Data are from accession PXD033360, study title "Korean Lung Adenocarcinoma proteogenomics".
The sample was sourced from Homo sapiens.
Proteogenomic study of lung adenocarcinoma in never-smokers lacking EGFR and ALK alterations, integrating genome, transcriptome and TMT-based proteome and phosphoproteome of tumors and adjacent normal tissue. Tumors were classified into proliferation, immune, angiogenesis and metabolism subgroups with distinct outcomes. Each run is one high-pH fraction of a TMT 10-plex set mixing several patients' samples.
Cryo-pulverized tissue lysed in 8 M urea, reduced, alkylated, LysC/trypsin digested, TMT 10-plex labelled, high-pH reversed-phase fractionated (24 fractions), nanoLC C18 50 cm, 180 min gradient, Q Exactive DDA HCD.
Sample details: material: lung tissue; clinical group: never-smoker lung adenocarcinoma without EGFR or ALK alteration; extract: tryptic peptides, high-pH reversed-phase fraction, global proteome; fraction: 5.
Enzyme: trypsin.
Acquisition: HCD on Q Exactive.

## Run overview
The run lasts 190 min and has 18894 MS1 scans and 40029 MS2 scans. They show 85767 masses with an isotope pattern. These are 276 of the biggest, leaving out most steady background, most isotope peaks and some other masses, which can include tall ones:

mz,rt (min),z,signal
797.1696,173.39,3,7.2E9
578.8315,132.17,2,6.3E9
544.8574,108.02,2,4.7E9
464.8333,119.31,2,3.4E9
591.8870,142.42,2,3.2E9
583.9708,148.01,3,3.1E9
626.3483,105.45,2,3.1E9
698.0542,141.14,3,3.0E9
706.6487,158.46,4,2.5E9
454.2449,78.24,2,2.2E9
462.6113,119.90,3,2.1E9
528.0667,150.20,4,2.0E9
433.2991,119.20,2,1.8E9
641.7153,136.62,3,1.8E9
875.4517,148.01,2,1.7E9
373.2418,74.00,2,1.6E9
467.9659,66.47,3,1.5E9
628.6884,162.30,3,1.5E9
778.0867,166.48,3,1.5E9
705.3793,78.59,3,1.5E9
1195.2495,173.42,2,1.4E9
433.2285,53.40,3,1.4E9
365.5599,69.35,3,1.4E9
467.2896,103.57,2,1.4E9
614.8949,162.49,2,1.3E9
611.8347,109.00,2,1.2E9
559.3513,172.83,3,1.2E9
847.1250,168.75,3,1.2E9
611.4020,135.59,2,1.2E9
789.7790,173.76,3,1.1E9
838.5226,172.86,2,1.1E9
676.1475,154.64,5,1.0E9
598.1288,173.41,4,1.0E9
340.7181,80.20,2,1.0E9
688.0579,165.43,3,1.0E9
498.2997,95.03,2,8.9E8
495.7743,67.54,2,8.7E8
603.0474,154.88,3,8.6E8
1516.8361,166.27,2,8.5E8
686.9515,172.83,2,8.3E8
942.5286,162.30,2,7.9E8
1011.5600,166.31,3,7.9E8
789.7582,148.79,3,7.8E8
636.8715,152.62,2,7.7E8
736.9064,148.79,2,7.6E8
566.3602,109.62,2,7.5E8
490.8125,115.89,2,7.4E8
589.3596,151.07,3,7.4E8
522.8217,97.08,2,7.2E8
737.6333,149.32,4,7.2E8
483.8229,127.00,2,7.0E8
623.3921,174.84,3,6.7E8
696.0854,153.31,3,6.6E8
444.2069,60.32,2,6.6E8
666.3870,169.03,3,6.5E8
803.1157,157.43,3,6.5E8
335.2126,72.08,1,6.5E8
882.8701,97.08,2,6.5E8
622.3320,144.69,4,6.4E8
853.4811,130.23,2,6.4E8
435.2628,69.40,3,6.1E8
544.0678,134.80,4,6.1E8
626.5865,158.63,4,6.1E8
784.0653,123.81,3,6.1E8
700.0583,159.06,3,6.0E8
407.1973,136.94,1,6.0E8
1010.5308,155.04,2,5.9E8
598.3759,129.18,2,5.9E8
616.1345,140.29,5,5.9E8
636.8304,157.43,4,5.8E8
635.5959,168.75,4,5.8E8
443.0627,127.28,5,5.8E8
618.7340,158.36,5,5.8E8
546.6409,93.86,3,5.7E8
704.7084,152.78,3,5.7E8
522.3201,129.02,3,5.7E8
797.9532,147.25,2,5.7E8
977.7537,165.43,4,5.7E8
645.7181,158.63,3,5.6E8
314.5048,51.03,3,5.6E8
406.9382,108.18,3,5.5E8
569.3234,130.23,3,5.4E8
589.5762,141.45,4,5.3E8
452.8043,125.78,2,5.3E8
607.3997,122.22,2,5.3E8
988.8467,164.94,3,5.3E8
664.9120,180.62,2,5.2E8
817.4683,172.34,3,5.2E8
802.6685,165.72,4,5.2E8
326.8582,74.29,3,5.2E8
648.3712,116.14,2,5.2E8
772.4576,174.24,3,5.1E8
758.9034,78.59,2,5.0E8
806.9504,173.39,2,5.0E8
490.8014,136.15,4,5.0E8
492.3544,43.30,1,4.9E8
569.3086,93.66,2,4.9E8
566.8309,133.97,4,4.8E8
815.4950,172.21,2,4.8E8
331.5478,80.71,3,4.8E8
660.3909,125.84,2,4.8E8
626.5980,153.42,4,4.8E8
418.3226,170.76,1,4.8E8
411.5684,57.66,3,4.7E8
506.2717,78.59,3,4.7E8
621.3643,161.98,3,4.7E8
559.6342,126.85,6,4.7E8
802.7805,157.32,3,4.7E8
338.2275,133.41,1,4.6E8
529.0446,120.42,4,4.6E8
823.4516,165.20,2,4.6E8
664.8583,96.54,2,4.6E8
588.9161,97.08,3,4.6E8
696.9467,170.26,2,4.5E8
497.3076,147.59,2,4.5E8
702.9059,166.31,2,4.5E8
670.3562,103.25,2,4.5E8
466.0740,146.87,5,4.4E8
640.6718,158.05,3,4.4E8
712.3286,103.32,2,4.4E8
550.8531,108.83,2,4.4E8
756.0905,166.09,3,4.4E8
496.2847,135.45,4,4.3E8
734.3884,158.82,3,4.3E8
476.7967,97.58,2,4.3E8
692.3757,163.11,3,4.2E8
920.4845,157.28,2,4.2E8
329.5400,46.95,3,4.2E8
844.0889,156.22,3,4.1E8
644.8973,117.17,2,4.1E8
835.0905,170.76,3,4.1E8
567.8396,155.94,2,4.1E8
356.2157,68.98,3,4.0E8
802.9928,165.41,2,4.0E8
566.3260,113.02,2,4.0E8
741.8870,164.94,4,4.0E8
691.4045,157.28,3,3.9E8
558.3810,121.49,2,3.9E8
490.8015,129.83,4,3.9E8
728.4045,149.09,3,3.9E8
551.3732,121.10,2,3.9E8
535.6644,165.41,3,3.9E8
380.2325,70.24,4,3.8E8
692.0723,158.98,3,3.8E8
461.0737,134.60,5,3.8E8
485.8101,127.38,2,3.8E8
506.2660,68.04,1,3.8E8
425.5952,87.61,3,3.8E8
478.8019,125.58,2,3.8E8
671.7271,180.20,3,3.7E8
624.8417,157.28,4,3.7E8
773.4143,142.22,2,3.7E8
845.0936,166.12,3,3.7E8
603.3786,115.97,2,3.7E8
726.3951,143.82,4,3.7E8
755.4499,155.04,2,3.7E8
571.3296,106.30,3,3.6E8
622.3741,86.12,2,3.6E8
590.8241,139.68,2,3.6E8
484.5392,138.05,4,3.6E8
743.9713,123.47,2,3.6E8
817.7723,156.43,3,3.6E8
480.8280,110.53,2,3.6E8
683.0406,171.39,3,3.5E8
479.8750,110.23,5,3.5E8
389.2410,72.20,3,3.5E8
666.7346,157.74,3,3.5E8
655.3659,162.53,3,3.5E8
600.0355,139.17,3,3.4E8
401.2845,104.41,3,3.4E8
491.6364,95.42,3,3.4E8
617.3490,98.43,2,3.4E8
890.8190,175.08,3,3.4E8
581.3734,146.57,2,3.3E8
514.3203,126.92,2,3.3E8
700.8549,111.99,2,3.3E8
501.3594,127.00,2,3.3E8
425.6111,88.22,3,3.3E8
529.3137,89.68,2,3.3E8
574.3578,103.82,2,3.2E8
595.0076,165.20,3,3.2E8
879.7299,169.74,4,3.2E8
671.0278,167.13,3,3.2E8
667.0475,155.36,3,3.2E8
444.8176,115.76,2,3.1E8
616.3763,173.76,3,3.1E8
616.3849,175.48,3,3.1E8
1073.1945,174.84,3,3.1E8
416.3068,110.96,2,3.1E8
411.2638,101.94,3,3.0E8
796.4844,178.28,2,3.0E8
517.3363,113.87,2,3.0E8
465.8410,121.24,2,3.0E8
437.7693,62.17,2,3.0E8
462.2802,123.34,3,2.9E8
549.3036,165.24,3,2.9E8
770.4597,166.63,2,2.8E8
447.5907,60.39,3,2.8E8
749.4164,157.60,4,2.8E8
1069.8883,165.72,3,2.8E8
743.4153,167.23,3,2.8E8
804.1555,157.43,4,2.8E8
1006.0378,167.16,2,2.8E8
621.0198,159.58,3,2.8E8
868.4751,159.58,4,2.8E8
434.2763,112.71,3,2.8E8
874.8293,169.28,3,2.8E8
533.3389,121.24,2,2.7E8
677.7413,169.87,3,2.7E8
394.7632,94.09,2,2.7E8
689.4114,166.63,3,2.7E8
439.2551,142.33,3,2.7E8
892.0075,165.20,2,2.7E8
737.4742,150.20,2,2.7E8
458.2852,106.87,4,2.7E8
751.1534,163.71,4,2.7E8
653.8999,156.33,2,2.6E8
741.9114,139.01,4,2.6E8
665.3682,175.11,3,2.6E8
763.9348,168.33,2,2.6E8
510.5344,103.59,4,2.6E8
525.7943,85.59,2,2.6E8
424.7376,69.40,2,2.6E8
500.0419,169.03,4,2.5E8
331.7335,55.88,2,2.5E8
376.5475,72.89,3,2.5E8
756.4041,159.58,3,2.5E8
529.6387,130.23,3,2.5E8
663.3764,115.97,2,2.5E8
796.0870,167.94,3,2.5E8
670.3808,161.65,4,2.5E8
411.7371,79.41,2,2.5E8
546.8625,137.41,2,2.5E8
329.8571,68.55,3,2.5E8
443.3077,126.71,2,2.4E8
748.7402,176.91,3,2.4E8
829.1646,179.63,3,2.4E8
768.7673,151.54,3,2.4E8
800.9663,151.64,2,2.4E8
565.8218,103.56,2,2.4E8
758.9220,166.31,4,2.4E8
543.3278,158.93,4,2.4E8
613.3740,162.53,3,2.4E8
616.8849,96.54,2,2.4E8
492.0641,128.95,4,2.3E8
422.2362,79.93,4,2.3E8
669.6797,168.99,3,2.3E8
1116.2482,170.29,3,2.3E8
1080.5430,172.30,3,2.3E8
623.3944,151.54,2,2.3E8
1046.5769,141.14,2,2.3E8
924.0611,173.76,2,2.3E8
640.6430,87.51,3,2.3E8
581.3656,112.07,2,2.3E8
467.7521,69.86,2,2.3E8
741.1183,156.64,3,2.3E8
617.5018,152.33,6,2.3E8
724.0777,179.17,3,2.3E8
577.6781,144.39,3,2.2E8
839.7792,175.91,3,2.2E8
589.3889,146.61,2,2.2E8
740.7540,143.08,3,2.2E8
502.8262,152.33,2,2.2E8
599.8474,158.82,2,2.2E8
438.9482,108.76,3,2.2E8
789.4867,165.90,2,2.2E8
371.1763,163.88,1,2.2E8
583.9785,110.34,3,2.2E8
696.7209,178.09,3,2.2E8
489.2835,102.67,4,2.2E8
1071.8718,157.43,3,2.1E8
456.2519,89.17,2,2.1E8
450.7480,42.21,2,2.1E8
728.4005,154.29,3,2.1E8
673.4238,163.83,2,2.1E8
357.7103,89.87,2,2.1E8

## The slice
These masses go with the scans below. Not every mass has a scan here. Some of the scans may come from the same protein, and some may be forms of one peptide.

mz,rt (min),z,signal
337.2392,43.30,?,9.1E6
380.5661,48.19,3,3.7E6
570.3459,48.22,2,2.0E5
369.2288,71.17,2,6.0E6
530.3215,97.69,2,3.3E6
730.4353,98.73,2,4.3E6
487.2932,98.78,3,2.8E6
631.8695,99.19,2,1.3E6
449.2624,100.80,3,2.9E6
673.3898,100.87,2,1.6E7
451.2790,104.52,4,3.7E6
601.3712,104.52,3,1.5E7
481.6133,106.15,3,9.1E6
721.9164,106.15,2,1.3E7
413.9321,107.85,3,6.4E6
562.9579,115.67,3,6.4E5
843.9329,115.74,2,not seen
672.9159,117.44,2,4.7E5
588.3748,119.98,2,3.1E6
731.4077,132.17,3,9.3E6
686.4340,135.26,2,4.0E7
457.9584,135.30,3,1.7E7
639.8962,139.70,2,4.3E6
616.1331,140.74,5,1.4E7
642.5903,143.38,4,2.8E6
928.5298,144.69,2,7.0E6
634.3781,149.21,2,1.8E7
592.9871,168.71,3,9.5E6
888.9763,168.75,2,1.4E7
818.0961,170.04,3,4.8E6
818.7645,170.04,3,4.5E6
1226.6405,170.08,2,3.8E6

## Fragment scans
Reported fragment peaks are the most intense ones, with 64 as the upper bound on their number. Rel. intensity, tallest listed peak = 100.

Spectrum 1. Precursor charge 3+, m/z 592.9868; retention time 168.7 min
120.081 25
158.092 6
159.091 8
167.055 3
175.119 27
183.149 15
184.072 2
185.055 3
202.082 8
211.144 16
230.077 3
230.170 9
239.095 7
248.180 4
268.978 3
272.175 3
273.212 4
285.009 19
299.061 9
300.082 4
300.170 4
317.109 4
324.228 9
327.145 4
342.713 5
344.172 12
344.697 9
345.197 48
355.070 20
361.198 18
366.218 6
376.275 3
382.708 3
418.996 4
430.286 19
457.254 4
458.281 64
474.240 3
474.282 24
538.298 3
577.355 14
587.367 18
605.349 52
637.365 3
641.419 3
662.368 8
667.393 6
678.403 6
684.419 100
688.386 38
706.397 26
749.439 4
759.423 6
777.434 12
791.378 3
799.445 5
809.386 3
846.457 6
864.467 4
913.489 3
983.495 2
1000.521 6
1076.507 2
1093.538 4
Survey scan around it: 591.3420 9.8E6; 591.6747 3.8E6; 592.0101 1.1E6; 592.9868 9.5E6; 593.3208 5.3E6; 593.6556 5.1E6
Ions assigned: 175.119 = y_1 +R | 361.198 = y_2 +W | 474.282 = y_3 +L | 587.367 = y_4 +L | 684.419 = y_5 +P | 342.713 = y_5²⁺ | 799.445 = y_6 +D | 913.489 = y_7 +N | 1000.521 = y_8 +S | 345.197 = b_1 +[TMT6plex]-D | 458.281 = b_2 +L | 605.349 = b_3 +F | 706.397 = b_4 +T | 777.434 = b_5 +A | 864.467 = b_6 +S | 1093.538 = b_8 +ND | 158.092 = y_1-NH3 | 344.172 = y_2-NH3 | 667.393 = y_5-NH3 | 983.495 = y_8-NH3 | 688.386 = b_4-H2O | 759.423 = b_5-H2O | 846.457 = b_6-H2O | 1076.507 = b_8-NH3 | 430.286 = a_2 | 577.355 = a_3 | 678.403 = a_4 | 749.439 = a_5 | 183.149 = internal PL-CO | 184.072 = internal SN-H2O | 202.082 = internal SN | 211.144 = internal PL | 230.077 = internal ND | 272.175 = internal LW-CO | 300.170 = internal LW | 317.109 = internal SND | 324.228 = internal PLL | 120.081 = imm. F | 159.091 = imm. W | 230.170 = tag ion
Peptide matches: {"[TMT6plex]-DLFTASNDPLLWR": 0.99}

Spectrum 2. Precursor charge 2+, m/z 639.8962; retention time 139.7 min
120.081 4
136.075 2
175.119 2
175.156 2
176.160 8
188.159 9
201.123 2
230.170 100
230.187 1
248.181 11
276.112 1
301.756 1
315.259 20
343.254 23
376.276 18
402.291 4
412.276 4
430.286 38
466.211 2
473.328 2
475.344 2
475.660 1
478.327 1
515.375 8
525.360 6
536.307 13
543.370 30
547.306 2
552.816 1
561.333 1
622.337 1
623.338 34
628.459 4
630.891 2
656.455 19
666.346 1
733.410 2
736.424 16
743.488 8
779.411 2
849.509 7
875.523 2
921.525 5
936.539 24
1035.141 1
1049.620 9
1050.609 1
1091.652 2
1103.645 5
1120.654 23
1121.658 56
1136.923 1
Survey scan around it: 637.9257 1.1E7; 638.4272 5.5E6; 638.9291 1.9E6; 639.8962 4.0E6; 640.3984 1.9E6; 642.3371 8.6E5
Ions assigned: 376.276 = y_1 +K[TMT6plex] | 536.307 = y_2 +C[Carbamidomethyl] | 623.338 = y_3 +S | 736.424 = y_4 +I | 849.509 = y_5 +L | 936.539 = y_6 +S | 343.254 = b_1 +[TMT6plex]-L | 430.286 = b_2 +S | 543.370 = b_3 +L | 656.455 = b_4 +I | 743.488 = b_5 +S | 412.276 = b_2-H2O | 525.360 = b_3-H2O | 315.259 = a_1 | 402.291 = a_2 | 515.375 = a_3 | 628.459 = a_4 | 630.891 = p-H2O²⁺ | 201.123 = internal SL | 230.170 = tag ion
Peptide matches: {"[TMT6plex]-LSLISC[Carbamidomethyl]K[TMT6plex]": 0.99}

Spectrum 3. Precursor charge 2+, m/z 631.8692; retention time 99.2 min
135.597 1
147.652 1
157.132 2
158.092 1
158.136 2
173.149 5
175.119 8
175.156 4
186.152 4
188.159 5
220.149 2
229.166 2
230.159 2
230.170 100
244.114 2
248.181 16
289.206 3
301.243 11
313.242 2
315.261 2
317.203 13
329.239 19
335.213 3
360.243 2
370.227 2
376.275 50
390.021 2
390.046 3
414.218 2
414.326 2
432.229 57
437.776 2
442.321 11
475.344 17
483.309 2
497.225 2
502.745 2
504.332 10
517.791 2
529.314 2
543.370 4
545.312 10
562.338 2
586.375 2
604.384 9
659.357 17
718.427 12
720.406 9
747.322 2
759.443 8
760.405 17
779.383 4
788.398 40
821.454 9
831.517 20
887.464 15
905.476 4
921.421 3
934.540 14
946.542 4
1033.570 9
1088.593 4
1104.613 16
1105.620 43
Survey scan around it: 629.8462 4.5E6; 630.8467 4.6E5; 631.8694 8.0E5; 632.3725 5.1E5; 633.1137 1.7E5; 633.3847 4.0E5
Ions assigned: 376.275 = y_1 +K[TMT6plex] | 475.344 = y_2 +V | 604.384 = y_3 +E | 718.427 = y_4 +N | 831.517 = y_5 +L | 946.542 = y_6 +D | 317.203 = b_1 +[TMT6plex]-S | 432.229 = b_2 +D | 545.312 = b_3 +L | 659.357 = b_4 +N | 788.398 = b_5 +E | 887.464 = b_6 +V | 586.375 = y_3-H2O | 414.218 = b_2-H2O | 289.206 = a_1 | 760.405 = a_5 | 230.170 = tag ion
Peptide matches: {"[TMT6plex]-SDLNEVK[TMT6plex]": 0.99}
Probable co-eluting peptide: [TMT6plex]-VLTSEQK[TMT6plex], 2+, precursor 631.89. Ions: 442.321 = b_2 | 504.332 = y_2 | 543.370 = b_3 | 720.406 = y_4 | 759.443 = b_5 | 821.454 = y_5 | 934.540 = y_6

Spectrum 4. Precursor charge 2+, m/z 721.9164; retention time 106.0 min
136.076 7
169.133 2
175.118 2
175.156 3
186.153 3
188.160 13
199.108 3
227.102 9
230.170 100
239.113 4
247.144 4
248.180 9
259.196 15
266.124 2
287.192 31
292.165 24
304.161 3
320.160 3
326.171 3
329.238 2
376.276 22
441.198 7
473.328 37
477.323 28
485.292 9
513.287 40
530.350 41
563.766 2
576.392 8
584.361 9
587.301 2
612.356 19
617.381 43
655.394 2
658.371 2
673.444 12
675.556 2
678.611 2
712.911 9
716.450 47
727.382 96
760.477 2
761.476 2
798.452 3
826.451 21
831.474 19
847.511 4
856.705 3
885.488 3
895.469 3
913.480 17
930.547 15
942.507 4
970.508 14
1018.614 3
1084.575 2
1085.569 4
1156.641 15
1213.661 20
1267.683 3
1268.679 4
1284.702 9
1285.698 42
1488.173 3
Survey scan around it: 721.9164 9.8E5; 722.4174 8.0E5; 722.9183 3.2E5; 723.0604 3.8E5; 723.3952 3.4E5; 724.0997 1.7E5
Ions assigned: 376.276 = y_1 +K[TMT6plex] | 473.328 = y_2 +P | 530.350 = y_3 +G | 617.381 = y_4 +S | 716.450 = y_5 +V | 831.474 = y_6 +D | 930.547 = y_7 +V | 1156.641 = y_9 +PE | 287.192 = b_1 +[TMT6plex]-G | 513.287 = b_3 +PE | 612.356 = b_4 +V | 727.382 = b_5 +D | 826.451 = b_6 +V | 913.480 = b_7 +S | 970.508 = b_8 +G | 895.469 = b_7-H2O | 259.196 = a_1 | 485.292 = a_3 | 584.361 = a_4 | 798.452 = a_6 | 885.488 = a_7 | 942.507 = a_8 | 712.911 = p-H2O²⁺ | 199.108 = internal PE-CO | 227.102 = internal PE | 326.171 = internal PEV | 441.198 = internal PEVD | 230.170 = tag ion
Peptide matches: {"[TMT6plex]-GPEVDVSGPK[TMT6plex]": 0.99}

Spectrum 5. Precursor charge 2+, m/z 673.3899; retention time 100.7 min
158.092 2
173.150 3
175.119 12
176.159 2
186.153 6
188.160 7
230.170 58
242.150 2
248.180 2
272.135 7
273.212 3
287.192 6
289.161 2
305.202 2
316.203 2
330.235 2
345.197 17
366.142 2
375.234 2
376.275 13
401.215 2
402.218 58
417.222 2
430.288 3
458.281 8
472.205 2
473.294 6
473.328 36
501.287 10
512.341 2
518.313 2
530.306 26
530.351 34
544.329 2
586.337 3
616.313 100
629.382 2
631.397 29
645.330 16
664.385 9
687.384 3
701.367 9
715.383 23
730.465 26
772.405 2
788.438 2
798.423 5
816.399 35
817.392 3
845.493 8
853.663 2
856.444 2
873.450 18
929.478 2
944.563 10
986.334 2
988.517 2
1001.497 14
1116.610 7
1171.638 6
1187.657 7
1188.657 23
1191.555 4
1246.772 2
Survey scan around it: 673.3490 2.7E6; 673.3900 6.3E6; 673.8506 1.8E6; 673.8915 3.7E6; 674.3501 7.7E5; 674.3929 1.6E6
Ions assigned: 376.275 = y_1 +K[TMT6plex] | 473.328 = y_2 +P | 530.351 = y_3 +G | 631.397 = y_4 +T | 316.203 = y_4²⁺ | 730.465 = y_5 +V | 845.493 = y_6 +D | 944.563 = y_7 +V | 287.192 = b_1 +[TMT6plex]-G | 402.218 = b_2 +D | 501.287 = b_3 +V | 616.313 = b_4 +D | 715.383 = b_5 +V | 873.450 = b_7 +TG | 512.341 = y_3-H2O | 798.423 = b_6-H2O | 473.294 = a_3 | 687.384 = a_5 | 664.385 = p-H2O²⁺ | 230.170 = tag ion
Peptide matches: {"[TMT6plex]-GDVDVTGPK[TMT6plex]": 0.99}
Probable co-eluting peptide: [TMT6plex]-DLQDDIQNR, 2+, precursor 673.35. Ions: 175.119 = y_1 | 289.161 = y_2 | 417.222 = y_3 | 458.281 = b_2 | 530.306 = y_4 | 586.337 = b_3 | 645.330 = y_5 | 701.367 = b_4 | 816.399 = b_5 | 929.478 = b_6 | 1001.497 = y_8

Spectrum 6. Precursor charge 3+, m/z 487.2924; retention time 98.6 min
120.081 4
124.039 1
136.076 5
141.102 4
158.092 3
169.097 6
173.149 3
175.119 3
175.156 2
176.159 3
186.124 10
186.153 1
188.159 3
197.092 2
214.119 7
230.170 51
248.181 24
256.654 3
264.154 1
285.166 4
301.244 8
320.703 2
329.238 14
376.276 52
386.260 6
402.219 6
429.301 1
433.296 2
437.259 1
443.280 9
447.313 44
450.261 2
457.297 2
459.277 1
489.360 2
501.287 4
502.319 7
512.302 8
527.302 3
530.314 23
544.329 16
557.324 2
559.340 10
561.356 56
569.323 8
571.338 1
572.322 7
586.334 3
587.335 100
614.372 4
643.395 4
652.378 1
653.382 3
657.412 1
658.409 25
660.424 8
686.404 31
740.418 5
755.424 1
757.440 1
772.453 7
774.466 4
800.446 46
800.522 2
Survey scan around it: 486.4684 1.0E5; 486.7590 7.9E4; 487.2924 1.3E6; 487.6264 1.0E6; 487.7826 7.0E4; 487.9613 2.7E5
Ions assigned: 376.276 = y_1 +K[TMT6plex] | 447.313 = y_2 +A | 561.356 = y_3 +N | 660.424 = y_4 +V | 774.466 = y_5 +N | 329.238 = b_1 +[TMT6plex]-V | 386.260 = b_2 +G | 443.280 = b_3 +G | 530.314 = b_4 +S | 587.335 = b_5 +G | 686.404 = b_6 +V | 800.446 = b_7 +N | 429.301 = y_2-H2O | 544.329 = y_3-NH3 | 643.395 = y_4-NH3 | 757.440 = y_5-NH3 | 512.302 = b_4-H2O | 569.323 = b_5-H2O | 301.244 = a_1 | 502.319 = a_4 | 559.340 = a_5 | 658.409 = a_6 | 772.453 = a_7 | 186.124 = internal VN-CO | 214.119 = internal VN | 230.170 = tag ion
Peptide matches: {"[TMT6plex]-VGGSGVNVNAK[TMT6plex]": 0.99}

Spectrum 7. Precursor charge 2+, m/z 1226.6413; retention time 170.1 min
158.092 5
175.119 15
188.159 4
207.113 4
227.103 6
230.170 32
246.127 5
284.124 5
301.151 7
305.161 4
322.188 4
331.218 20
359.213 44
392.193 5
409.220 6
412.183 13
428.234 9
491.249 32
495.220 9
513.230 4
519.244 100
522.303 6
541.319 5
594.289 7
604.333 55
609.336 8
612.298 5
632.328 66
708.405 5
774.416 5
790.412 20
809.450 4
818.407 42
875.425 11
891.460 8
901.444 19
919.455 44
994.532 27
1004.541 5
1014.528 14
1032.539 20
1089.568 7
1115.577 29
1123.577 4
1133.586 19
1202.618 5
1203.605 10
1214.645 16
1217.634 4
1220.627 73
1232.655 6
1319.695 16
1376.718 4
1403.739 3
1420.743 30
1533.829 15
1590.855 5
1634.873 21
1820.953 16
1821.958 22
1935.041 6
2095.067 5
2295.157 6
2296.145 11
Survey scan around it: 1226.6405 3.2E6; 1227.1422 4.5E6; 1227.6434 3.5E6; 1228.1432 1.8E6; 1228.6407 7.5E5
Ions assigned: 175.119 = y_1 +R | 322.188 = y_2 +F | 409.220 = y_3 +S | 522.303 = y_4 +L | 609.336 = y_5 +S | 708.405 = y_6 +V | 809.450 = y_7 +T | 994.532 = y_9 +GQ | 1123.577 = y_10 +E | 1220.627 = y_11 +P | 1319.695 = y_12 +V | 1420.743 = y_13 +T | 1533.829 = y_14 +I | 1634.873 = y_15 +T | 1820.953 = y_16 +W | 359.213 = b_1 +[TMT6plex]-E | 519.244 = b_2 +C[Carbamidomethyl] | 632.328 = b_3 +I | 818.407 = b_4 +W | 919.455 = b_5 +T | 1032.539 = b_6 +I | 1133.586 = b_7 +T | 1232.655 = b_8 +V | 158.092 = y_1-NH3 | 305.161 = y_2-NH3 | 392.193 = y_3-NH3 | 1202.618 = y_11-H2O | 1203.605 = y_11-NH3 | 901.444 = b_5-H2O | 1014.528 = b_6-H2O | 1115.577 = b_7-H2O | 1214.645 = b_8-H2O | 331.218 = a_1 | 491.249 = a_2 | 604.333 = a_3 | 790.412 = a_4 | 891.460 = a_5 | 1004.541 = a_6 | 1217.634 = p-H2O²⁺ | 227.103 = internal PE | 284.124 = internal PEG | 412.183 = internal PEGQ | 513.230 = internal PEGQT | 612.298 = internal PEGQTV | 230.170 = tag ion | 1821.958 = y_16 isotope
Peptide matches: {"[TMT6plex]-EC[Carbamidomethyl]IWTITVPEGQTVSLSFR": 0.99}

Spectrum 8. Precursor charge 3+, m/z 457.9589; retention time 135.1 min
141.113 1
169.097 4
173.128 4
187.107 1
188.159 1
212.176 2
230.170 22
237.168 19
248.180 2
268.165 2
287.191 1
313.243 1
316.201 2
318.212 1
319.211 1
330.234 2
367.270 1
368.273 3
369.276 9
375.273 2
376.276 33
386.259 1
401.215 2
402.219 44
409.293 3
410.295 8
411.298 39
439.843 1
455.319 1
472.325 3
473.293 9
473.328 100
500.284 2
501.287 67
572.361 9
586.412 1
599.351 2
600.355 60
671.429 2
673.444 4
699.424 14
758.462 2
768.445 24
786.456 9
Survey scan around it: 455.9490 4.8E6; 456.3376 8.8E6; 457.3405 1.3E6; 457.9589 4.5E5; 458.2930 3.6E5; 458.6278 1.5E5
Ions assigned: 376.276 = y_1 +K[TMT6plex] | 473.328 = y_2 +P | 237.168 = y_2²⁺ | 586.412 = y_3 +L | 673.444 = y_4 +S | 287.191 = b_1 +[TMT6plex]-G | 402.219 = b_2 +D | 501.287 = b_3 +V | 600.355 = b_4 +V | 699.424 = b_5 +V | 786.456 = b_6 +S | 455.319 = y_2-H2O | 768.445 = b_6-H2O | 473.293 = a_3 | 572.361 = a_4 | 671.429 = a_5 | 758.462 = a_6 | 169.097 = internal VS-H2O | 187.107 = internal VS | 230.170 = tag ion
Peptide matches: {"[TMT6plex]-GDVVVSLPK[TMT6plex]": 0.99}

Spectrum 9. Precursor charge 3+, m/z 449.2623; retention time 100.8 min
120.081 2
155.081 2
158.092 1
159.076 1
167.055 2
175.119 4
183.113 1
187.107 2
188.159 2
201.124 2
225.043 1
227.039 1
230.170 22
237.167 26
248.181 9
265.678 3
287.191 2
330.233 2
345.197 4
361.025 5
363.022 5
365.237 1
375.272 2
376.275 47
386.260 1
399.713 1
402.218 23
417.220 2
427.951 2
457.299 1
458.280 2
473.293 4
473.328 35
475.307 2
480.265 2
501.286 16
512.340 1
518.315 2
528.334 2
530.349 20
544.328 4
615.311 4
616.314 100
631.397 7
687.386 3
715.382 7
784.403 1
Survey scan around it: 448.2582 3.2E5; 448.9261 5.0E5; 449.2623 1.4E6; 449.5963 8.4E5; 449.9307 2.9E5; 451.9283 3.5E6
Same neutral mass as scan 5, at another charge and at about the same time. Recurring here: that scan's b_2, b_3, b_4, b_5, y_1, y_2, y_3 and y_4.
Ions assigned: 376.275 = y_1 +K[TMT6plex] | 473.328 = y_2 +P | 237.167 = y_2²⁺ | 530.349 = y_3 +G | 265.678 = y_3²⁺ | 631.397 = y_4 +T | 287.191 = b_1 +[TMT6plex]-G | 402.218 = b_2 +D | 501.286 = b_3 +V | 616.314 = b_4 +D | 715.382 = b_5 +V | 512.340 = y_3-H2O | 473.293 = a_3 | 687.386 = a_5 | 155.081 = internal GP | 159.076 = internal TG | 183.113 = internal VT-H2O | 201.124 = internal VT | 230.170 = tag ion
Peptide matches: {"[TMT6plex]-GDVDVTGPK[TMT6plex]": 0.99}

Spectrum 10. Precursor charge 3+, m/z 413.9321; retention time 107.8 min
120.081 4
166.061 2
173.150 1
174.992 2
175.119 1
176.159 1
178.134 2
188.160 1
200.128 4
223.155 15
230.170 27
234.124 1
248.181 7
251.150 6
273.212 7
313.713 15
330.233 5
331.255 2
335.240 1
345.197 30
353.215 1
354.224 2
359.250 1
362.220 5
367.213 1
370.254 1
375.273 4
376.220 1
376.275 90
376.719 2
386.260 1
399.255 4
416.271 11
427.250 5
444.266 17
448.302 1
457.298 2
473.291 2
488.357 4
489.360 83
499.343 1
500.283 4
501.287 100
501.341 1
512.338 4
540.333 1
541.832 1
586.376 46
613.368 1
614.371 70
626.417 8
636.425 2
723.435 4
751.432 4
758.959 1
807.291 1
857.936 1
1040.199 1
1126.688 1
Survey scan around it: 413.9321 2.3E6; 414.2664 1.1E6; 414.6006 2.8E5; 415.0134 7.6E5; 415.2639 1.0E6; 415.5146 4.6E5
Ions assigned: 376.275 = y_1 +K[TMT6plex] | 489.360 = y_2 +L | 626.417 = y_3 +H | 313.713 = y_3²⁺ | 370.254 = y_4²⁺ +L | 448.302 = y_6²⁺ +VG | 345.197 = b_1 +[TMT6plex]-D | 444.266 = b_2 +V | 501.287 = b_3 +G | 614.371 = b_4 +L | 751.432 = b_5 +H | 376.220 = b_5²⁺ | 359.250 = y_1-NH3 | 367.213 = b_5-H2O²⁺ | 416.271 = a_2 | 473.291 = a_3 | 586.376 = a_4 | 723.435 = a_5 | 223.155 = internal LH-CO | 251.150 = internal LH | 230.170 = tag ion
Peptide matches: {"[TMT6plex]-DVGLHLK[TMT6plex]": 0.95, "[TMT6plex]-DVGLHIK[TMT6plex]": 0.05}

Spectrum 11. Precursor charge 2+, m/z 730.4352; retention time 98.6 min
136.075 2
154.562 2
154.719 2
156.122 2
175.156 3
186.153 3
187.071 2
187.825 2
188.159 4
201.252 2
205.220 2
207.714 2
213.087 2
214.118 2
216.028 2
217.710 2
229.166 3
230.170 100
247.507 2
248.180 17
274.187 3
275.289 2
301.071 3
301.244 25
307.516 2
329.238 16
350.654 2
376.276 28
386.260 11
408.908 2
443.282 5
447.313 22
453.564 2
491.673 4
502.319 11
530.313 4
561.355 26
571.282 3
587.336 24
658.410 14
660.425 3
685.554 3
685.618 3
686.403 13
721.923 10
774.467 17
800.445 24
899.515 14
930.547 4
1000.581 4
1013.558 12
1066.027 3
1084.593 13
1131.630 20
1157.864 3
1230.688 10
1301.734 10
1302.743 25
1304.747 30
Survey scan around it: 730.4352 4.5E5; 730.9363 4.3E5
Same neutral mass as scan 6, in a different charge state and at about the same time. Shared peaks include scan 6's b_5, b_6, b_7, y_1, y_2, y_3, y_4 and y_5.
Ions assigned: 376.276 = y_1 +K[TMT6plex] | 447.313 = y_2 +A | 561.355 = y_3 +N | 660.425 = y_4 +V | 774.467 = y_5 +N | 1131.630 = y_10 | 329.238 = b_1 +[TMT6plex]-V | 386.260 = b_2 +G | 443.282 = b_3 +G | 530.313 = b_4 +S | 587.336 = b_5 +G | 686.403 = b_6 +V | 800.445 = b_7 +N | 899.515 = b_8 +V | 1013.558 = b_9 +N | 1084.593 = b_10 +A | 301.244 = a_1 | 502.319 = a_4 | 658.410 = a_6 | 721.923 = p-NH3²⁺ | 214.118 = internal VN | 230.170 = tag ion
Peptide matches: {"[TMT6plex]-VGGSGVNVNAK[TMT6plex]": 0.99}

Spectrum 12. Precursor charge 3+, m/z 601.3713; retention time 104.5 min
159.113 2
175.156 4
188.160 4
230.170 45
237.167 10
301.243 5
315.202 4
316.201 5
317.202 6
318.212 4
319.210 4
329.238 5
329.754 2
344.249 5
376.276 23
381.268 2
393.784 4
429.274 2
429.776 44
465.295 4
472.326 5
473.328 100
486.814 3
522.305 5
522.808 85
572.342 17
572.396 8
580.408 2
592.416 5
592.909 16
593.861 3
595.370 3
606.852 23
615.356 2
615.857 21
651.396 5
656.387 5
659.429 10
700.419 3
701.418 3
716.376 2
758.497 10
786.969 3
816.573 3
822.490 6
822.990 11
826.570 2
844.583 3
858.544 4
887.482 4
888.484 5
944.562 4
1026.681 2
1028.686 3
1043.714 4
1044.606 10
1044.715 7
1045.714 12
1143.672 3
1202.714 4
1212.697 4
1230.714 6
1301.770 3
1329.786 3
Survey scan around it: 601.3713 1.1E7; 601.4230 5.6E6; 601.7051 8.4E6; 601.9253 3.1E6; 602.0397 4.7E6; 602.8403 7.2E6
Ions assigned: 376.276 = y_1 +K[TMT6plex] | 473.328 = y_2 +P | 237.167 = y_2²⁺ | 572.396 = y_3 +V | 659.429 = y_4 +S | 758.497 = y_5 +V | 944.562 = y_7 +AD | 329.238 = b_1 +[TMT6plex]-V | 858.544 = b_4 +K[TMT6plex]GD | 429.776 = b_4²⁺ | 465.295 = b_5²⁺ +A | 1044.606 = b_6 +D | 522.808 = b_6²⁺ | 1143.672 = b_7 +V | 572.342 = b_7²⁺ | 1230.714 = b_8 +S | 615.857 = b_8²⁺ | 1329.786 = b_9 +V | 1212.697 = b_8-H2O | 606.852 = b_8-H2O²⁺ | 656.387 = b_9-H2O²⁺ | 301.243 = a_1 | 1202.714 = a_8 | 595.370 = p-H2O³⁺ | 230.170 = tag ion
Peptide matches: {"[TMT6plex]-VK[TMT6plex]GDADVSVPK[TMT6plex]": 0.99}

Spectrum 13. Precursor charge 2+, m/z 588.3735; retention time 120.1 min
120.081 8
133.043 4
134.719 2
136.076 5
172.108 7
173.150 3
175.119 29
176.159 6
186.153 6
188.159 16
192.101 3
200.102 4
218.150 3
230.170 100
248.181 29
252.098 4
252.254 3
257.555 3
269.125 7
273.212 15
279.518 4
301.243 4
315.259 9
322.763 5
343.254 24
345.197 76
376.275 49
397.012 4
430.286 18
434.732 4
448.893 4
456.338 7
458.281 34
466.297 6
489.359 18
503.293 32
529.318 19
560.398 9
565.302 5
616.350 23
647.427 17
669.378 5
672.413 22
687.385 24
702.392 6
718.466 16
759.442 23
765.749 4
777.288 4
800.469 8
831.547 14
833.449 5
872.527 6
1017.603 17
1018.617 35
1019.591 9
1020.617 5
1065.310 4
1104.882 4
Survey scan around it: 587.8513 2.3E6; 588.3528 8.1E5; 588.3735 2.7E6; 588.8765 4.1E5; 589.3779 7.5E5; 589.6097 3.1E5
Ions assigned: 376.275 = y_1 +K[TMT6plex] | 489.359 = y_2 +I | 560.398 = y_3 +A | 647.427 = y_4 +S | 718.466 = y_5 +A | 831.547 = y_6 +I | 345.197 = b_1 +[TMT6plex]-D | 458.281 = b_2 +I | 529.318 = b_3 +A | 616.350 = b_4 +S | 687.385 = b_5 +A | 800.469 = b_6 +I | 669.378 = b_5-H2O | 430.286 = a_2 | 230.170 = tag ion
Peptide matches: {"[TMT6plex]-DIASAIK[TMT6plex]": 0.99}
Probable co-eluting peptide: [TMT6plex]-ILTDSIQR, 2+, precursor 587.85. Ions: 175.119 = y_1 | 456.338 = b_2 | 503.293 = y_4 | 672.413 = b_4 | 759.442 = b_5 | 872.527 = b_6

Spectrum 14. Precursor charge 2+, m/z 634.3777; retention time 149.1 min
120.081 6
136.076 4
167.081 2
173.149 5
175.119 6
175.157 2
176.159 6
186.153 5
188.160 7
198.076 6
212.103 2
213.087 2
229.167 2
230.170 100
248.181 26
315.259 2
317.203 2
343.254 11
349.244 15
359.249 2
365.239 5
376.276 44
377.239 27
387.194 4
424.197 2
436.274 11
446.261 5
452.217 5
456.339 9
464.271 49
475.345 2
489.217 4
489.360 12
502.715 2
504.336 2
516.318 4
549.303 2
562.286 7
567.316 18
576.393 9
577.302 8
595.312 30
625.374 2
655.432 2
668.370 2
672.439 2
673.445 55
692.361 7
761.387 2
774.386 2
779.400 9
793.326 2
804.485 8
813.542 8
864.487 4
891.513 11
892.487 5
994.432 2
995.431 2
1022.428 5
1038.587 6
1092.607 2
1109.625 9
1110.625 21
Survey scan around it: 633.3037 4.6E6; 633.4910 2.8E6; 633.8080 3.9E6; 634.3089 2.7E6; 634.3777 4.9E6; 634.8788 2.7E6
Ions assigned: 376.276 = y_1 +K[TMT6plex] | 489.360 = y_2 +L | 576.393 = y_3 +S | 673.445 = y_4 +P | 804.485 = y_5 +M | 891.513 = y_6 +S | 446.261 = y_6²⁺ | 377.239 = b_1 +[TMT6plex]-F | 464.271 = b_2 +S | 595.312 = b_3 +M | 692.361 = b_4 +P | 779.400 = b_5 +S | 892.487 = b_6 +L | 359.249 = y_1-NH3 | 655.432 = y_4-H2O | 577.302 = b_3-H2O | 761.387 = b_5-H2O | 349.244 = a_1 | 436.274 = a_2 | 567.316 = a_3 | 864.487 = a_6 | 625.374 = p-H2O²⁺ | 120.081 = imm. F | 230.170 = tag ion
Peptide matches: {"[TMT6plex]-FSMPSLK[TMT6plex]": 0.99}

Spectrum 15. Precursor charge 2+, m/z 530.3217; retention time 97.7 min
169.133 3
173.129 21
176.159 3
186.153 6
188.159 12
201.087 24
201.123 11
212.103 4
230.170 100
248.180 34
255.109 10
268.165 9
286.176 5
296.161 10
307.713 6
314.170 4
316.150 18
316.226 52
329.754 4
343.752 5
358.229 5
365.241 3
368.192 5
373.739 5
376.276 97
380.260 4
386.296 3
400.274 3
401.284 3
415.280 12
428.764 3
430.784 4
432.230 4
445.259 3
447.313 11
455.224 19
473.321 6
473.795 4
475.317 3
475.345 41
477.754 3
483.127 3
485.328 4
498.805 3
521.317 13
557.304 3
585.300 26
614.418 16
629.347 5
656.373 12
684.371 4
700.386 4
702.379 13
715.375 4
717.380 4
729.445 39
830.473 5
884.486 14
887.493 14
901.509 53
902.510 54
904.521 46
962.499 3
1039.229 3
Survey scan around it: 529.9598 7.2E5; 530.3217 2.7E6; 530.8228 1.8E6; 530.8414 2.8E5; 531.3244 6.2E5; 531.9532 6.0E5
Ions assigned: 376.276 = y_1 +K[TMT6plex] | 475.345 = y_2 +V | 373.739 = y_4²⁺ +DR | 473.795 = y_6²⁺ +SL | 201.087 = b_2 +[Acetyl]-AS | 314.170 = b_3 +L | 585.300 = b_5 +DR | 684.371 = b_6 +V | 614.418 = y_3-NH3 | 729.445 = y_4-NH3 | 296.161 = b_3-H2O | 286.176 = a_3 | 557.304 = a_5 | 656.373 = a_6 | 521.317 = p-H2O²⁺ | 316.150 = internal SLD | 230.170 = tag ion
Peptide matches: {"[Acetyl]-ASLDRVK[TMT6plex]": 0.95}

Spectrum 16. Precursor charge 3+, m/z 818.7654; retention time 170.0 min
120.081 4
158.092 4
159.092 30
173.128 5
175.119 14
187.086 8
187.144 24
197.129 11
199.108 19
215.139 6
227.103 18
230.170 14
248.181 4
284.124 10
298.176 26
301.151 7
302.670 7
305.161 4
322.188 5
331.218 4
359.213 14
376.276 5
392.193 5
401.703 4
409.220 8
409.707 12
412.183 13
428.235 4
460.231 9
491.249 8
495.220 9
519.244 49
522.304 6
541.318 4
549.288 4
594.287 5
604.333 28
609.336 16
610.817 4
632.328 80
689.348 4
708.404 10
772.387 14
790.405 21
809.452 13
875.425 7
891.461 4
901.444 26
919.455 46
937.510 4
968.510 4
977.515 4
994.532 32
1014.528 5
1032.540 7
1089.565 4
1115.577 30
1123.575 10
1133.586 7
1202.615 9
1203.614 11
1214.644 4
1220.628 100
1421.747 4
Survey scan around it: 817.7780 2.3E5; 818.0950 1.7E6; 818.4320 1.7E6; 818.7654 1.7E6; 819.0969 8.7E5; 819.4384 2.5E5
Ions assigned: 175.119 = y_1 +R | 322.188 = y_2 +F | 409.220 = y_3 +S | 522.304 = y_4 +L | 609.336 = y_5 +S | 708.404 = y_6 +V | 809.452 = y_7 +T | 937.510 = y_8 +Q | 994.532 = y_9 +G | 1123.575 = y_10 +E | 1220.628 = y_11 +P | 610.817 = y_11²⁺ | 359.213 = b_1 +[TMT6plex]-E | 519.244 = b_2 +C[Carbamidomethyl] | 632.328 = b_3 +I | 919.455 = b_5 +WT | 1032.540 = b_6 +I | 1133.586 = b_7 +T | 158.092 = y_1-NH3 | 305.161 = y_2-NH3 | 392.193 = y_3-NH3 | 1202.615 = y_11-H2O | 901.444 = b_5-H2O | 1014.528 = b_6-H2O | 1115.577 = b_7-H2O | 1214.644 = b_8-H2O | 331.218 = a_1 | 491.249 = a_2 | 604.333 = a_3 | 891.461 = a_5 | 187.144 = internal TI-CO | 197.129 = internal VP | 199.108 = internal PE-CO | 215.139 = internal TI | 227.103 = internal PE | 284.124 = internal PEG | 298.176 = internal TVP | 412.183 = internal PEGQ | 120.081 = imm. F | 159.092 = imm. W | 230.170 = tag ion | 1203.614 = y_11-H2O isotope
Peptide matches: {"[TMT6plex]-EC[Carbamidomethyl]IWTITVPEGQTVSLSFR picked at isotope +2": 0.99}

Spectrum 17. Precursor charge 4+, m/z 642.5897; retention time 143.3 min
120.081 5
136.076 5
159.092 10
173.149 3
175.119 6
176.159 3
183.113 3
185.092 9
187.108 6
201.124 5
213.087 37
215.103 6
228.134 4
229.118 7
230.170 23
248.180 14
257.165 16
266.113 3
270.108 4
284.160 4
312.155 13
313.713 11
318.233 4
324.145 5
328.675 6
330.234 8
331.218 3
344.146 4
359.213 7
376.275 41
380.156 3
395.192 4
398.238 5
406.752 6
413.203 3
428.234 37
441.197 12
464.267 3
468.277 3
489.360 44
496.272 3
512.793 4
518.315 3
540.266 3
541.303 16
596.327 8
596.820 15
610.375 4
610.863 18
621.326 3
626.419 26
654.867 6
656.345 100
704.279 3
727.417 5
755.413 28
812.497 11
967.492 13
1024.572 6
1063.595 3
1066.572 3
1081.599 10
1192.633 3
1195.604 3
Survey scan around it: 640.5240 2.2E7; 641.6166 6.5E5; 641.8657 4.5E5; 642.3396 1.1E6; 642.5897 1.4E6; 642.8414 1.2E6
Ions assigned: 376.275 = y_1 +K[TMT6plex] | 489.360 = y_2 +L | 626.419 = y_3 +H | 313.713 = y_3²⁺ | 812.497 = y_4 +W | 406.752 = y_4²⁺ | 464.267 = y_5²⁺ +D | 1024.572 = y_6 +P | 512.793 = y_6²⁺ | 1081.599 = y_7 +G | 541.303 = y_7²⁺ | 654.867 = y_9²⁺ +VQ | 398.238 = y_4-NH3²⁺ | 1063.595 = y_7-H2O | 1192.633 = y_8-NH3 | 596.327 = y_8-H2O²⁺ | 596.820 = y_8-NH3²⁺ | 428.234 = b_2-CH4SO | 656.345 = b_4-CH4SO | 755.413 = b_5-CH4SO | 967.492 = b_7-CH4SO | 1195.604 = b_9-CH4SO | 270.108 = internal GPD | 312.155 = internal DVP | 344.146 = internal DID | 441.197 = internal PDVE | 540.266 = internal PDVEV | 159.092 = imm. W | 230.170 = tag ion
Peptide matches: {"[TMT6plex]-M[Oxidation]DIDVPDVEVQGPDWHLK[TMT6plex]": 0.90}

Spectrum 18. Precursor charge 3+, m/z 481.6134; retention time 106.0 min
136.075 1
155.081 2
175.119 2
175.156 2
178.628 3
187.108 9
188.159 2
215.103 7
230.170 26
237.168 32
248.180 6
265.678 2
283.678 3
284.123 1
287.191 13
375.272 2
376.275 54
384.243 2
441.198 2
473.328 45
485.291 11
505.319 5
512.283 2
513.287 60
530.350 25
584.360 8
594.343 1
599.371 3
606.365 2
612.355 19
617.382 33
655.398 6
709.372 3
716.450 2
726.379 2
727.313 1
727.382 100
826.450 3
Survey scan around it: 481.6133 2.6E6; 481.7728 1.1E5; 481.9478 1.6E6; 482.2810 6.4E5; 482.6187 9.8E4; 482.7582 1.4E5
Same neutral mass as scan 4, at another charge and at about the same time. Recurring here: that scan's b_4, b_5, b_6, y_1, y_2, y_3, y_4 and y_5.
Ions assigned: 376.275 = y_1 +K[TMT6plex] | 473.328 = y_2 +P | 237.168 = y_2²⁺ | 530.350 = y_3 +G | 265.678 = y_3²⁺ | 617.382 = y_4 +S | 716.450 = y_5 +V | 287.191 = b_1 +[TMT6plex]-G | 384.243 = b_2 +P | 513.287 = b_3 +E | 612.355 = b_4 +V | 727.382 = b_5 +D | 826.450 = b_6 +V | 599.371 = y_4-H2O | 594.343 = b_4-H2O | 709.372 = b_5-H2O | 485.291 = a_3 | 584.360 = a_4 | 155.081 = internal GP | 187.108 = internal VS | 215.103 = internal VD | 441.198 = internal PEVD | 230.170 = tag ion
Peptide matches: {"[TMT6plex]-GPEVDVSGPK[TMT6plex]": 0.99}

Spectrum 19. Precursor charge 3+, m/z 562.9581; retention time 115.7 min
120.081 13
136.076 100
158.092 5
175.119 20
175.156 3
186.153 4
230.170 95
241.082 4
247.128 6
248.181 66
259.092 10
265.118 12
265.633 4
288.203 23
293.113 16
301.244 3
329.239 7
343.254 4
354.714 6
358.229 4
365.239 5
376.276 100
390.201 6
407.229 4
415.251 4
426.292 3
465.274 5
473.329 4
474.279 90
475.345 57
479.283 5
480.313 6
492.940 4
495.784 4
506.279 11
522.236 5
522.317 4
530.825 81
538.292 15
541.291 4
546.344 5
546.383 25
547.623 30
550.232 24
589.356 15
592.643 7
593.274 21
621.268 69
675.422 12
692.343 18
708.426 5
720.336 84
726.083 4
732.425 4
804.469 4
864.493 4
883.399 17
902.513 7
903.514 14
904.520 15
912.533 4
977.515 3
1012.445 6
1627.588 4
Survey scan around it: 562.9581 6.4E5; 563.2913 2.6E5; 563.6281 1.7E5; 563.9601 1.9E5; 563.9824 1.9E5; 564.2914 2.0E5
Ions assigned: 376.276 = y_1 +K[TMT6plex] | 475.345 = y_2 +V | 546.383 = y_3 +A | 675.422 = y_4 +E | 804.469 = y_5 +E | 390.201 = b_1 +[TMT6plex]-C[Carbamidomethyl] | 550.232 = b_2 +C[Carbamidomethyl] | 621.268 = b_3 +A | 720.336 = b_4 +V | 883.399 = b_5 +Y | 1012.445 = b_6 +E | 522.236 = a_2 | 593.274 = a_3 | 692.343 = a_4 | 241.082 = internal EE-H2O | 259.092 = internal EE | 265.118 = internal YE-CO | 293.113 = internal YE | 136.076 = imm. Y | 230.170 = tag ion
Peptide matches: {"[TMT6plex]-C[Carbamidomethyl]C[Carbamidomethyl]AVYEEAVK[TMT6plex]": 0.99}

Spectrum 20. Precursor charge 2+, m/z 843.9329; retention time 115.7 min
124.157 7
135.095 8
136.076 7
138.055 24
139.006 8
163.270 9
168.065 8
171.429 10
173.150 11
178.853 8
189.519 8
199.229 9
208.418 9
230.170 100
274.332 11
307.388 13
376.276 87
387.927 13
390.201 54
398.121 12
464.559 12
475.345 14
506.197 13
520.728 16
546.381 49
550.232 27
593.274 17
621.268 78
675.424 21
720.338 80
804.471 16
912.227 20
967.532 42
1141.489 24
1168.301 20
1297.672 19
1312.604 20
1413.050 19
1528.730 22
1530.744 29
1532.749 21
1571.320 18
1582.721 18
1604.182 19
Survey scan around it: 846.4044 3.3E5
The same neutral mass as scan 19, in a different charge state and at about the same time. Recurring here: that scan's b_2, b_3, b_4, y_1, y_2, y_3, y_4 and y_5.
Ions assigned: 376.276 = y_1 +K[TMT6plex] | 475.345 = y_2 +V | 546.381 = y_3 +A | 675.424 = y_4 +E | 804.471 = y_5 +E | 967.532 = y_6 +Y | 1297.672 = y_9 +C[Carbamidomethyl]AV | 390.201 = b_1 +[TMT6plex]-C[Carbamidomethyl] | 550.232 = b_2 +C[Carbamidomethyl] | 621.268 = b_3 +A | 720.338 = b_4 +V | 1141.489 = b_7 +YEE | 593.274 = a_3 | 136.076 = imm. Y | 230.170 = tag ion
Peptide matches: {"[TMT6plex]-C[Carbamidomethyl]C[Carbamidomethyl]AVYEEAVK[TMT6plex]": 0.99}

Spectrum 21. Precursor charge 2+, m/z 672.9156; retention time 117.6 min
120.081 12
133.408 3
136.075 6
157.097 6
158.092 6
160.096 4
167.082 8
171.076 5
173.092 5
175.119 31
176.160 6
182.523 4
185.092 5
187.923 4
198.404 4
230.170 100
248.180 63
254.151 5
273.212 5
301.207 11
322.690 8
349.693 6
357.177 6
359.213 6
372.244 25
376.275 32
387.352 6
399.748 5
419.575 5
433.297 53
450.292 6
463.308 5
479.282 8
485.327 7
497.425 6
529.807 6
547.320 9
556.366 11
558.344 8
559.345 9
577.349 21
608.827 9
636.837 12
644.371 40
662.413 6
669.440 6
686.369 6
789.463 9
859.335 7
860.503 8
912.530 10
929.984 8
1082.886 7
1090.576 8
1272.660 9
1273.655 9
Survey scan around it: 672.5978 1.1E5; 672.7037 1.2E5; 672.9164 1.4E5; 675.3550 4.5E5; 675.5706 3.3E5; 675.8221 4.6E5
Ions assigned: 376.275 = y_1 +K[TMT6plex] | 433.297 = y_2 +G | 789.463 = y_5 +QLN[Deamidated] | 860.503 = y_6 +A | 301.207 = b_1 +[TMT6plex]-A | 372.244 = b_2 +A | 485.327 = b_3 +I | 556.366 = b_4 +A | 912.530 = b_7 +QLN[Deamidated] | 273.212 = a_1 | 357.177 = internal QLN[Deamidated] | 230.170 = tag ion
Peptide matches: {"[TMT6plex]-AAIAQLN[Deamidated]GK[TMT6plex]": 0.95}

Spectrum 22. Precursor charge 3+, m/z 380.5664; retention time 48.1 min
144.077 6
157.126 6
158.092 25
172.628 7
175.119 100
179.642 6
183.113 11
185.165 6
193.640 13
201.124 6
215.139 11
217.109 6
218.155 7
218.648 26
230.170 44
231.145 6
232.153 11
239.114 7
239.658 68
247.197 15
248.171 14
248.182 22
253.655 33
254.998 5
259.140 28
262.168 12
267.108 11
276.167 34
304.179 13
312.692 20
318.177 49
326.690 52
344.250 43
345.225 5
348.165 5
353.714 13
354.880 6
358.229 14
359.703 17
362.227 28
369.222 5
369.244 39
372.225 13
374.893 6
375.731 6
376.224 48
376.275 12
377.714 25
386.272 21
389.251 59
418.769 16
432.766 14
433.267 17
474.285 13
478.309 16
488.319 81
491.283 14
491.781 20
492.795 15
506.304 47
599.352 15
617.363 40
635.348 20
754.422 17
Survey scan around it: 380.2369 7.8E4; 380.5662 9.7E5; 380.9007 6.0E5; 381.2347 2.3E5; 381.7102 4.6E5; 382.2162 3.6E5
Ions assigned: 175.119 = y_1 +R | 276.167 = y_2 +T | 389.251 = y_3 +L | 488.319 = y_4 +V | 617.363 = y_5 +E | 754.422 = y_6 +H | 377.714 = y_6²⁺ | 386.272 = b_1 +[TMT6plex]-R | 193.640 = b_1²⁺ | 262.168 = b_2²⁺ +H | 326.690 = b_3²⁺ +E | 376.224 = b_4²⁺ +V | 432.766 = b_5²⁺ +L | 158.092 = y_1-NH3 | 259.140 = y_2-NH3 | 372.225 = y_3-NH3 | 599.352 = y_5-H2O | 506.304 = b_2-NH3 | 253.655 = b_2-NH3²⁺ | 635.348 = b_3-NH3 | 318.177 = b_3-NH3²⁺ | 474.285 = b_6-H2O²⁺ | 374.893 = p-NH3³⁺ | 215.139 = internal LT | 239.114 = internal HE-CO | 267.108 = internal HE | 230.170 = tag ion
Peptide matches: {"[TMT6plex]-RHEVLTR": 0.99}

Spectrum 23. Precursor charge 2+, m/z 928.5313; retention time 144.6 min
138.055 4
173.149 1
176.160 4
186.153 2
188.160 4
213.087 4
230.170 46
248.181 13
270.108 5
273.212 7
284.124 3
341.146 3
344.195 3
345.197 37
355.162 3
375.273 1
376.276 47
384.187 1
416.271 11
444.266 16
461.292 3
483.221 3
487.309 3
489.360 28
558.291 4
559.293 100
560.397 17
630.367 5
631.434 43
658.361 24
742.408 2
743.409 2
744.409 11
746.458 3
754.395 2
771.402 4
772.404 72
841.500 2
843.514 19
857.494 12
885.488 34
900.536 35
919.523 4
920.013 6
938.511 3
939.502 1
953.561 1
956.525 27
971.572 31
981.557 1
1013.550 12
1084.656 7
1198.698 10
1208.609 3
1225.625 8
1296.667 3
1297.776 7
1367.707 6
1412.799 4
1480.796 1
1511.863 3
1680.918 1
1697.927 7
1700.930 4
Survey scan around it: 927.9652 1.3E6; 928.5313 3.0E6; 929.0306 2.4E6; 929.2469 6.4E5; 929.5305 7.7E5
Ions assigned: 376.276 = y_1 +K[TMT6plex] | 489.360 = y_2 +L | 560.397 = y_3 +A | 631.434 = y_4 +A | 746.458 = y_5 +D | 843.514 = y_6 +P | 900.536 = y_7 +G | 971.572 = y_8 +A | 1084.656 = y_9 +I | 1198.698 = y_10 +N | 1297.776 = y_11 +V | 1412.799 = y_12 +D | 1511.863 = y_13 +V | 345.197 = b_1 +[TMT6plex]-D | 444.266 = b_2 +V | 559.293 = b_3 +D | 658.361 = b_4 +V | 772.404 = b_5 +N | 885.488 = b_6 +I | 956.525 = b_7 +A | 1013.550 = b_8 +G | 1225.625 = b_10 +PD | 1296.667 = b_11 +A | 1367.707 = b_12 +A | 1480.796 = b_13 +L | 953.561 = y_8-H2O | 754.395 = b_5-H2O | 938.511 = b_7-H2O | 939.502 = b_7-NH3 | 1208.609 = b_10-NH3 | 416.271 = a_2 | 630.367 = a_4 | 744.409 = a_5 | 857.494 = a_6 | 919.523 = p-H2O²⁺ | 920.013 = p-NH3²⁺ | 213.087 = internal PD | 270.108 = internal GPD | 284.124 = internal PDA | 341.146 = internal AGPD | 355.162 = internal PDAA | 230.170 = tag ion
Peptide matches: {"[TMT6plex]-DVDVNIAGPDAALK[TMT6plex]": 0.99}

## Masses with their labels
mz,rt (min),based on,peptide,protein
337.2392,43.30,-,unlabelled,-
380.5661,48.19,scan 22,[TMT6plex]-RHEVLTR,RABL3
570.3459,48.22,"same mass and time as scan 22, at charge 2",[TMT6plex]-RHEVLTR,RABL3
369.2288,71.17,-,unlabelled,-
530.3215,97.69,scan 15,[Acetyl]-ASLDRVK[TMT6plex],RABL3
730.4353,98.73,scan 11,[TMT6plex]-VGGSGVNVNAK[TMT6plex],AHNAK
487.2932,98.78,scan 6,[TMT6plex]-VGGSGVNVNAK[TMT6plex],AHNAK
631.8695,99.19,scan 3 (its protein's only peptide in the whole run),[TMT6plex]-SDLNEVK[TMT6plex],NAB1 (rests on one peptide)
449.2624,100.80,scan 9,[TMT6plex]-GDVDVTGPK[TMT6plex],AHNAK
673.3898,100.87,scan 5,[TMT6plex]-GDVDVTGPK[TMT6plex],AHNAK
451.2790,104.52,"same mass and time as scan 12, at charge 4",[TMT6plex]-VK[TMT6plex]GDADVSVPK[TMT6plex],AHNAK
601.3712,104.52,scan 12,[TMT6plex]-VK[TMT6plex]GDADVSVPK[TMT6plex],AHNAK
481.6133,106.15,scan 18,[TMT6plex]-GPEVDVSGPK[TMT6plex],AHNAK
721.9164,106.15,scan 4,[TMT6plex]-GPEVDVSGPK[TMT6plex],AHNAK
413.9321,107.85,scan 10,[TMT6plex]-DVGLHLK[TMT6plex],AHNAK (or a close relative)
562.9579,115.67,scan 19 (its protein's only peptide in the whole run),[TMT6plex]-C[Carbamidomethyl]C[Carbamidomethyl]AVYEEAVK[TMT6plex],UTP6 (rests on one peptide)
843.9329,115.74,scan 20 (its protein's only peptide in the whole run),[TMT6plex]-C[Carbamidomethyl]C[Carbamidomethyl]AVYEEAVK[TMT6plex],UTP6 (rests on one peptide)
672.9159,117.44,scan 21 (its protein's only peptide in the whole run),[TMT6plex]-AAIAQLN[Deamidated]GK[TMT6plex],RBM14 (rests on one peptide)
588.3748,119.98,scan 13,[TMT6plex]-DIASAIK[TMT6plex],PDCD10
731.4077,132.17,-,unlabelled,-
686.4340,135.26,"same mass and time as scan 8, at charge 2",[TMT6plex]-GDVVVSLPK[TMT6plex],AHNAK
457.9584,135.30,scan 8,[TMT6plex]-GDVVVSLPK[TMT6plex],AHNAK
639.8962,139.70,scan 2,[TMT6plex]-LSLISC[Carbamidomethyl]K[TMT6plex],CAPN9
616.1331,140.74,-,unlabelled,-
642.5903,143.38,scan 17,[TMT6plex]-M[Oxidation]DIDVPDVEVQGPDWHLK[TMT6plex],AHNAK
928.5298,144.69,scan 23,[TMT6plex]-DVDVNIAGPDAALK[TMT6plex],AHNAK
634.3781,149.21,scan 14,[TMT6plex]-FSMPSLK[TMT6plex],AHNAK
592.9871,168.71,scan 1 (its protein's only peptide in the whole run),[TMT6plex]-DLFTASNDPLLWR,FBXO7 (rests on one peptide)
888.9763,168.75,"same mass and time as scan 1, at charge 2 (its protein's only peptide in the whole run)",[TMT6plex]-DLFTASNDPLLWR,FBXO7 (rests on one peptide)
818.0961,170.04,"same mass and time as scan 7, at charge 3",[TMT6plex]-EC[Carbamidomethyl]IWTITVPEGQTVSLSFR,PCOLCE
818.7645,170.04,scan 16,[TMT6plex]-EC[Carbamidomethyl]IWTITVPEGQTVSLSFR picked at isotope +2,PCOLCE
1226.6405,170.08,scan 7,[TMT6plex]-EC[Carbamidomethyl]IWTITVPEGQTVSLSFR,PCOLCE

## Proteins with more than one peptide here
- Scans 4, 5, 6, 8, 9, 10, 11, 12, 14, 17, 18 and 23: 9 peptides of Neuroblast differentiation-associated protein AHNAK (AHNAK, Q09666). These scans cover residues 253-263, 859-876, 1006-1012, 1455-1461, 1869-1879, 2851-2859, 3331-3340, 3687-3695 and 5059-5072 of its 5890 residues. 1 of the peptides could also come from a close relative.
- Scans 15 and 22: 2 peptides of Rab-like protein 3 (RABL3, Q5HYI8). These scans cover residues 2-8 and 157-163 of its 236 residues.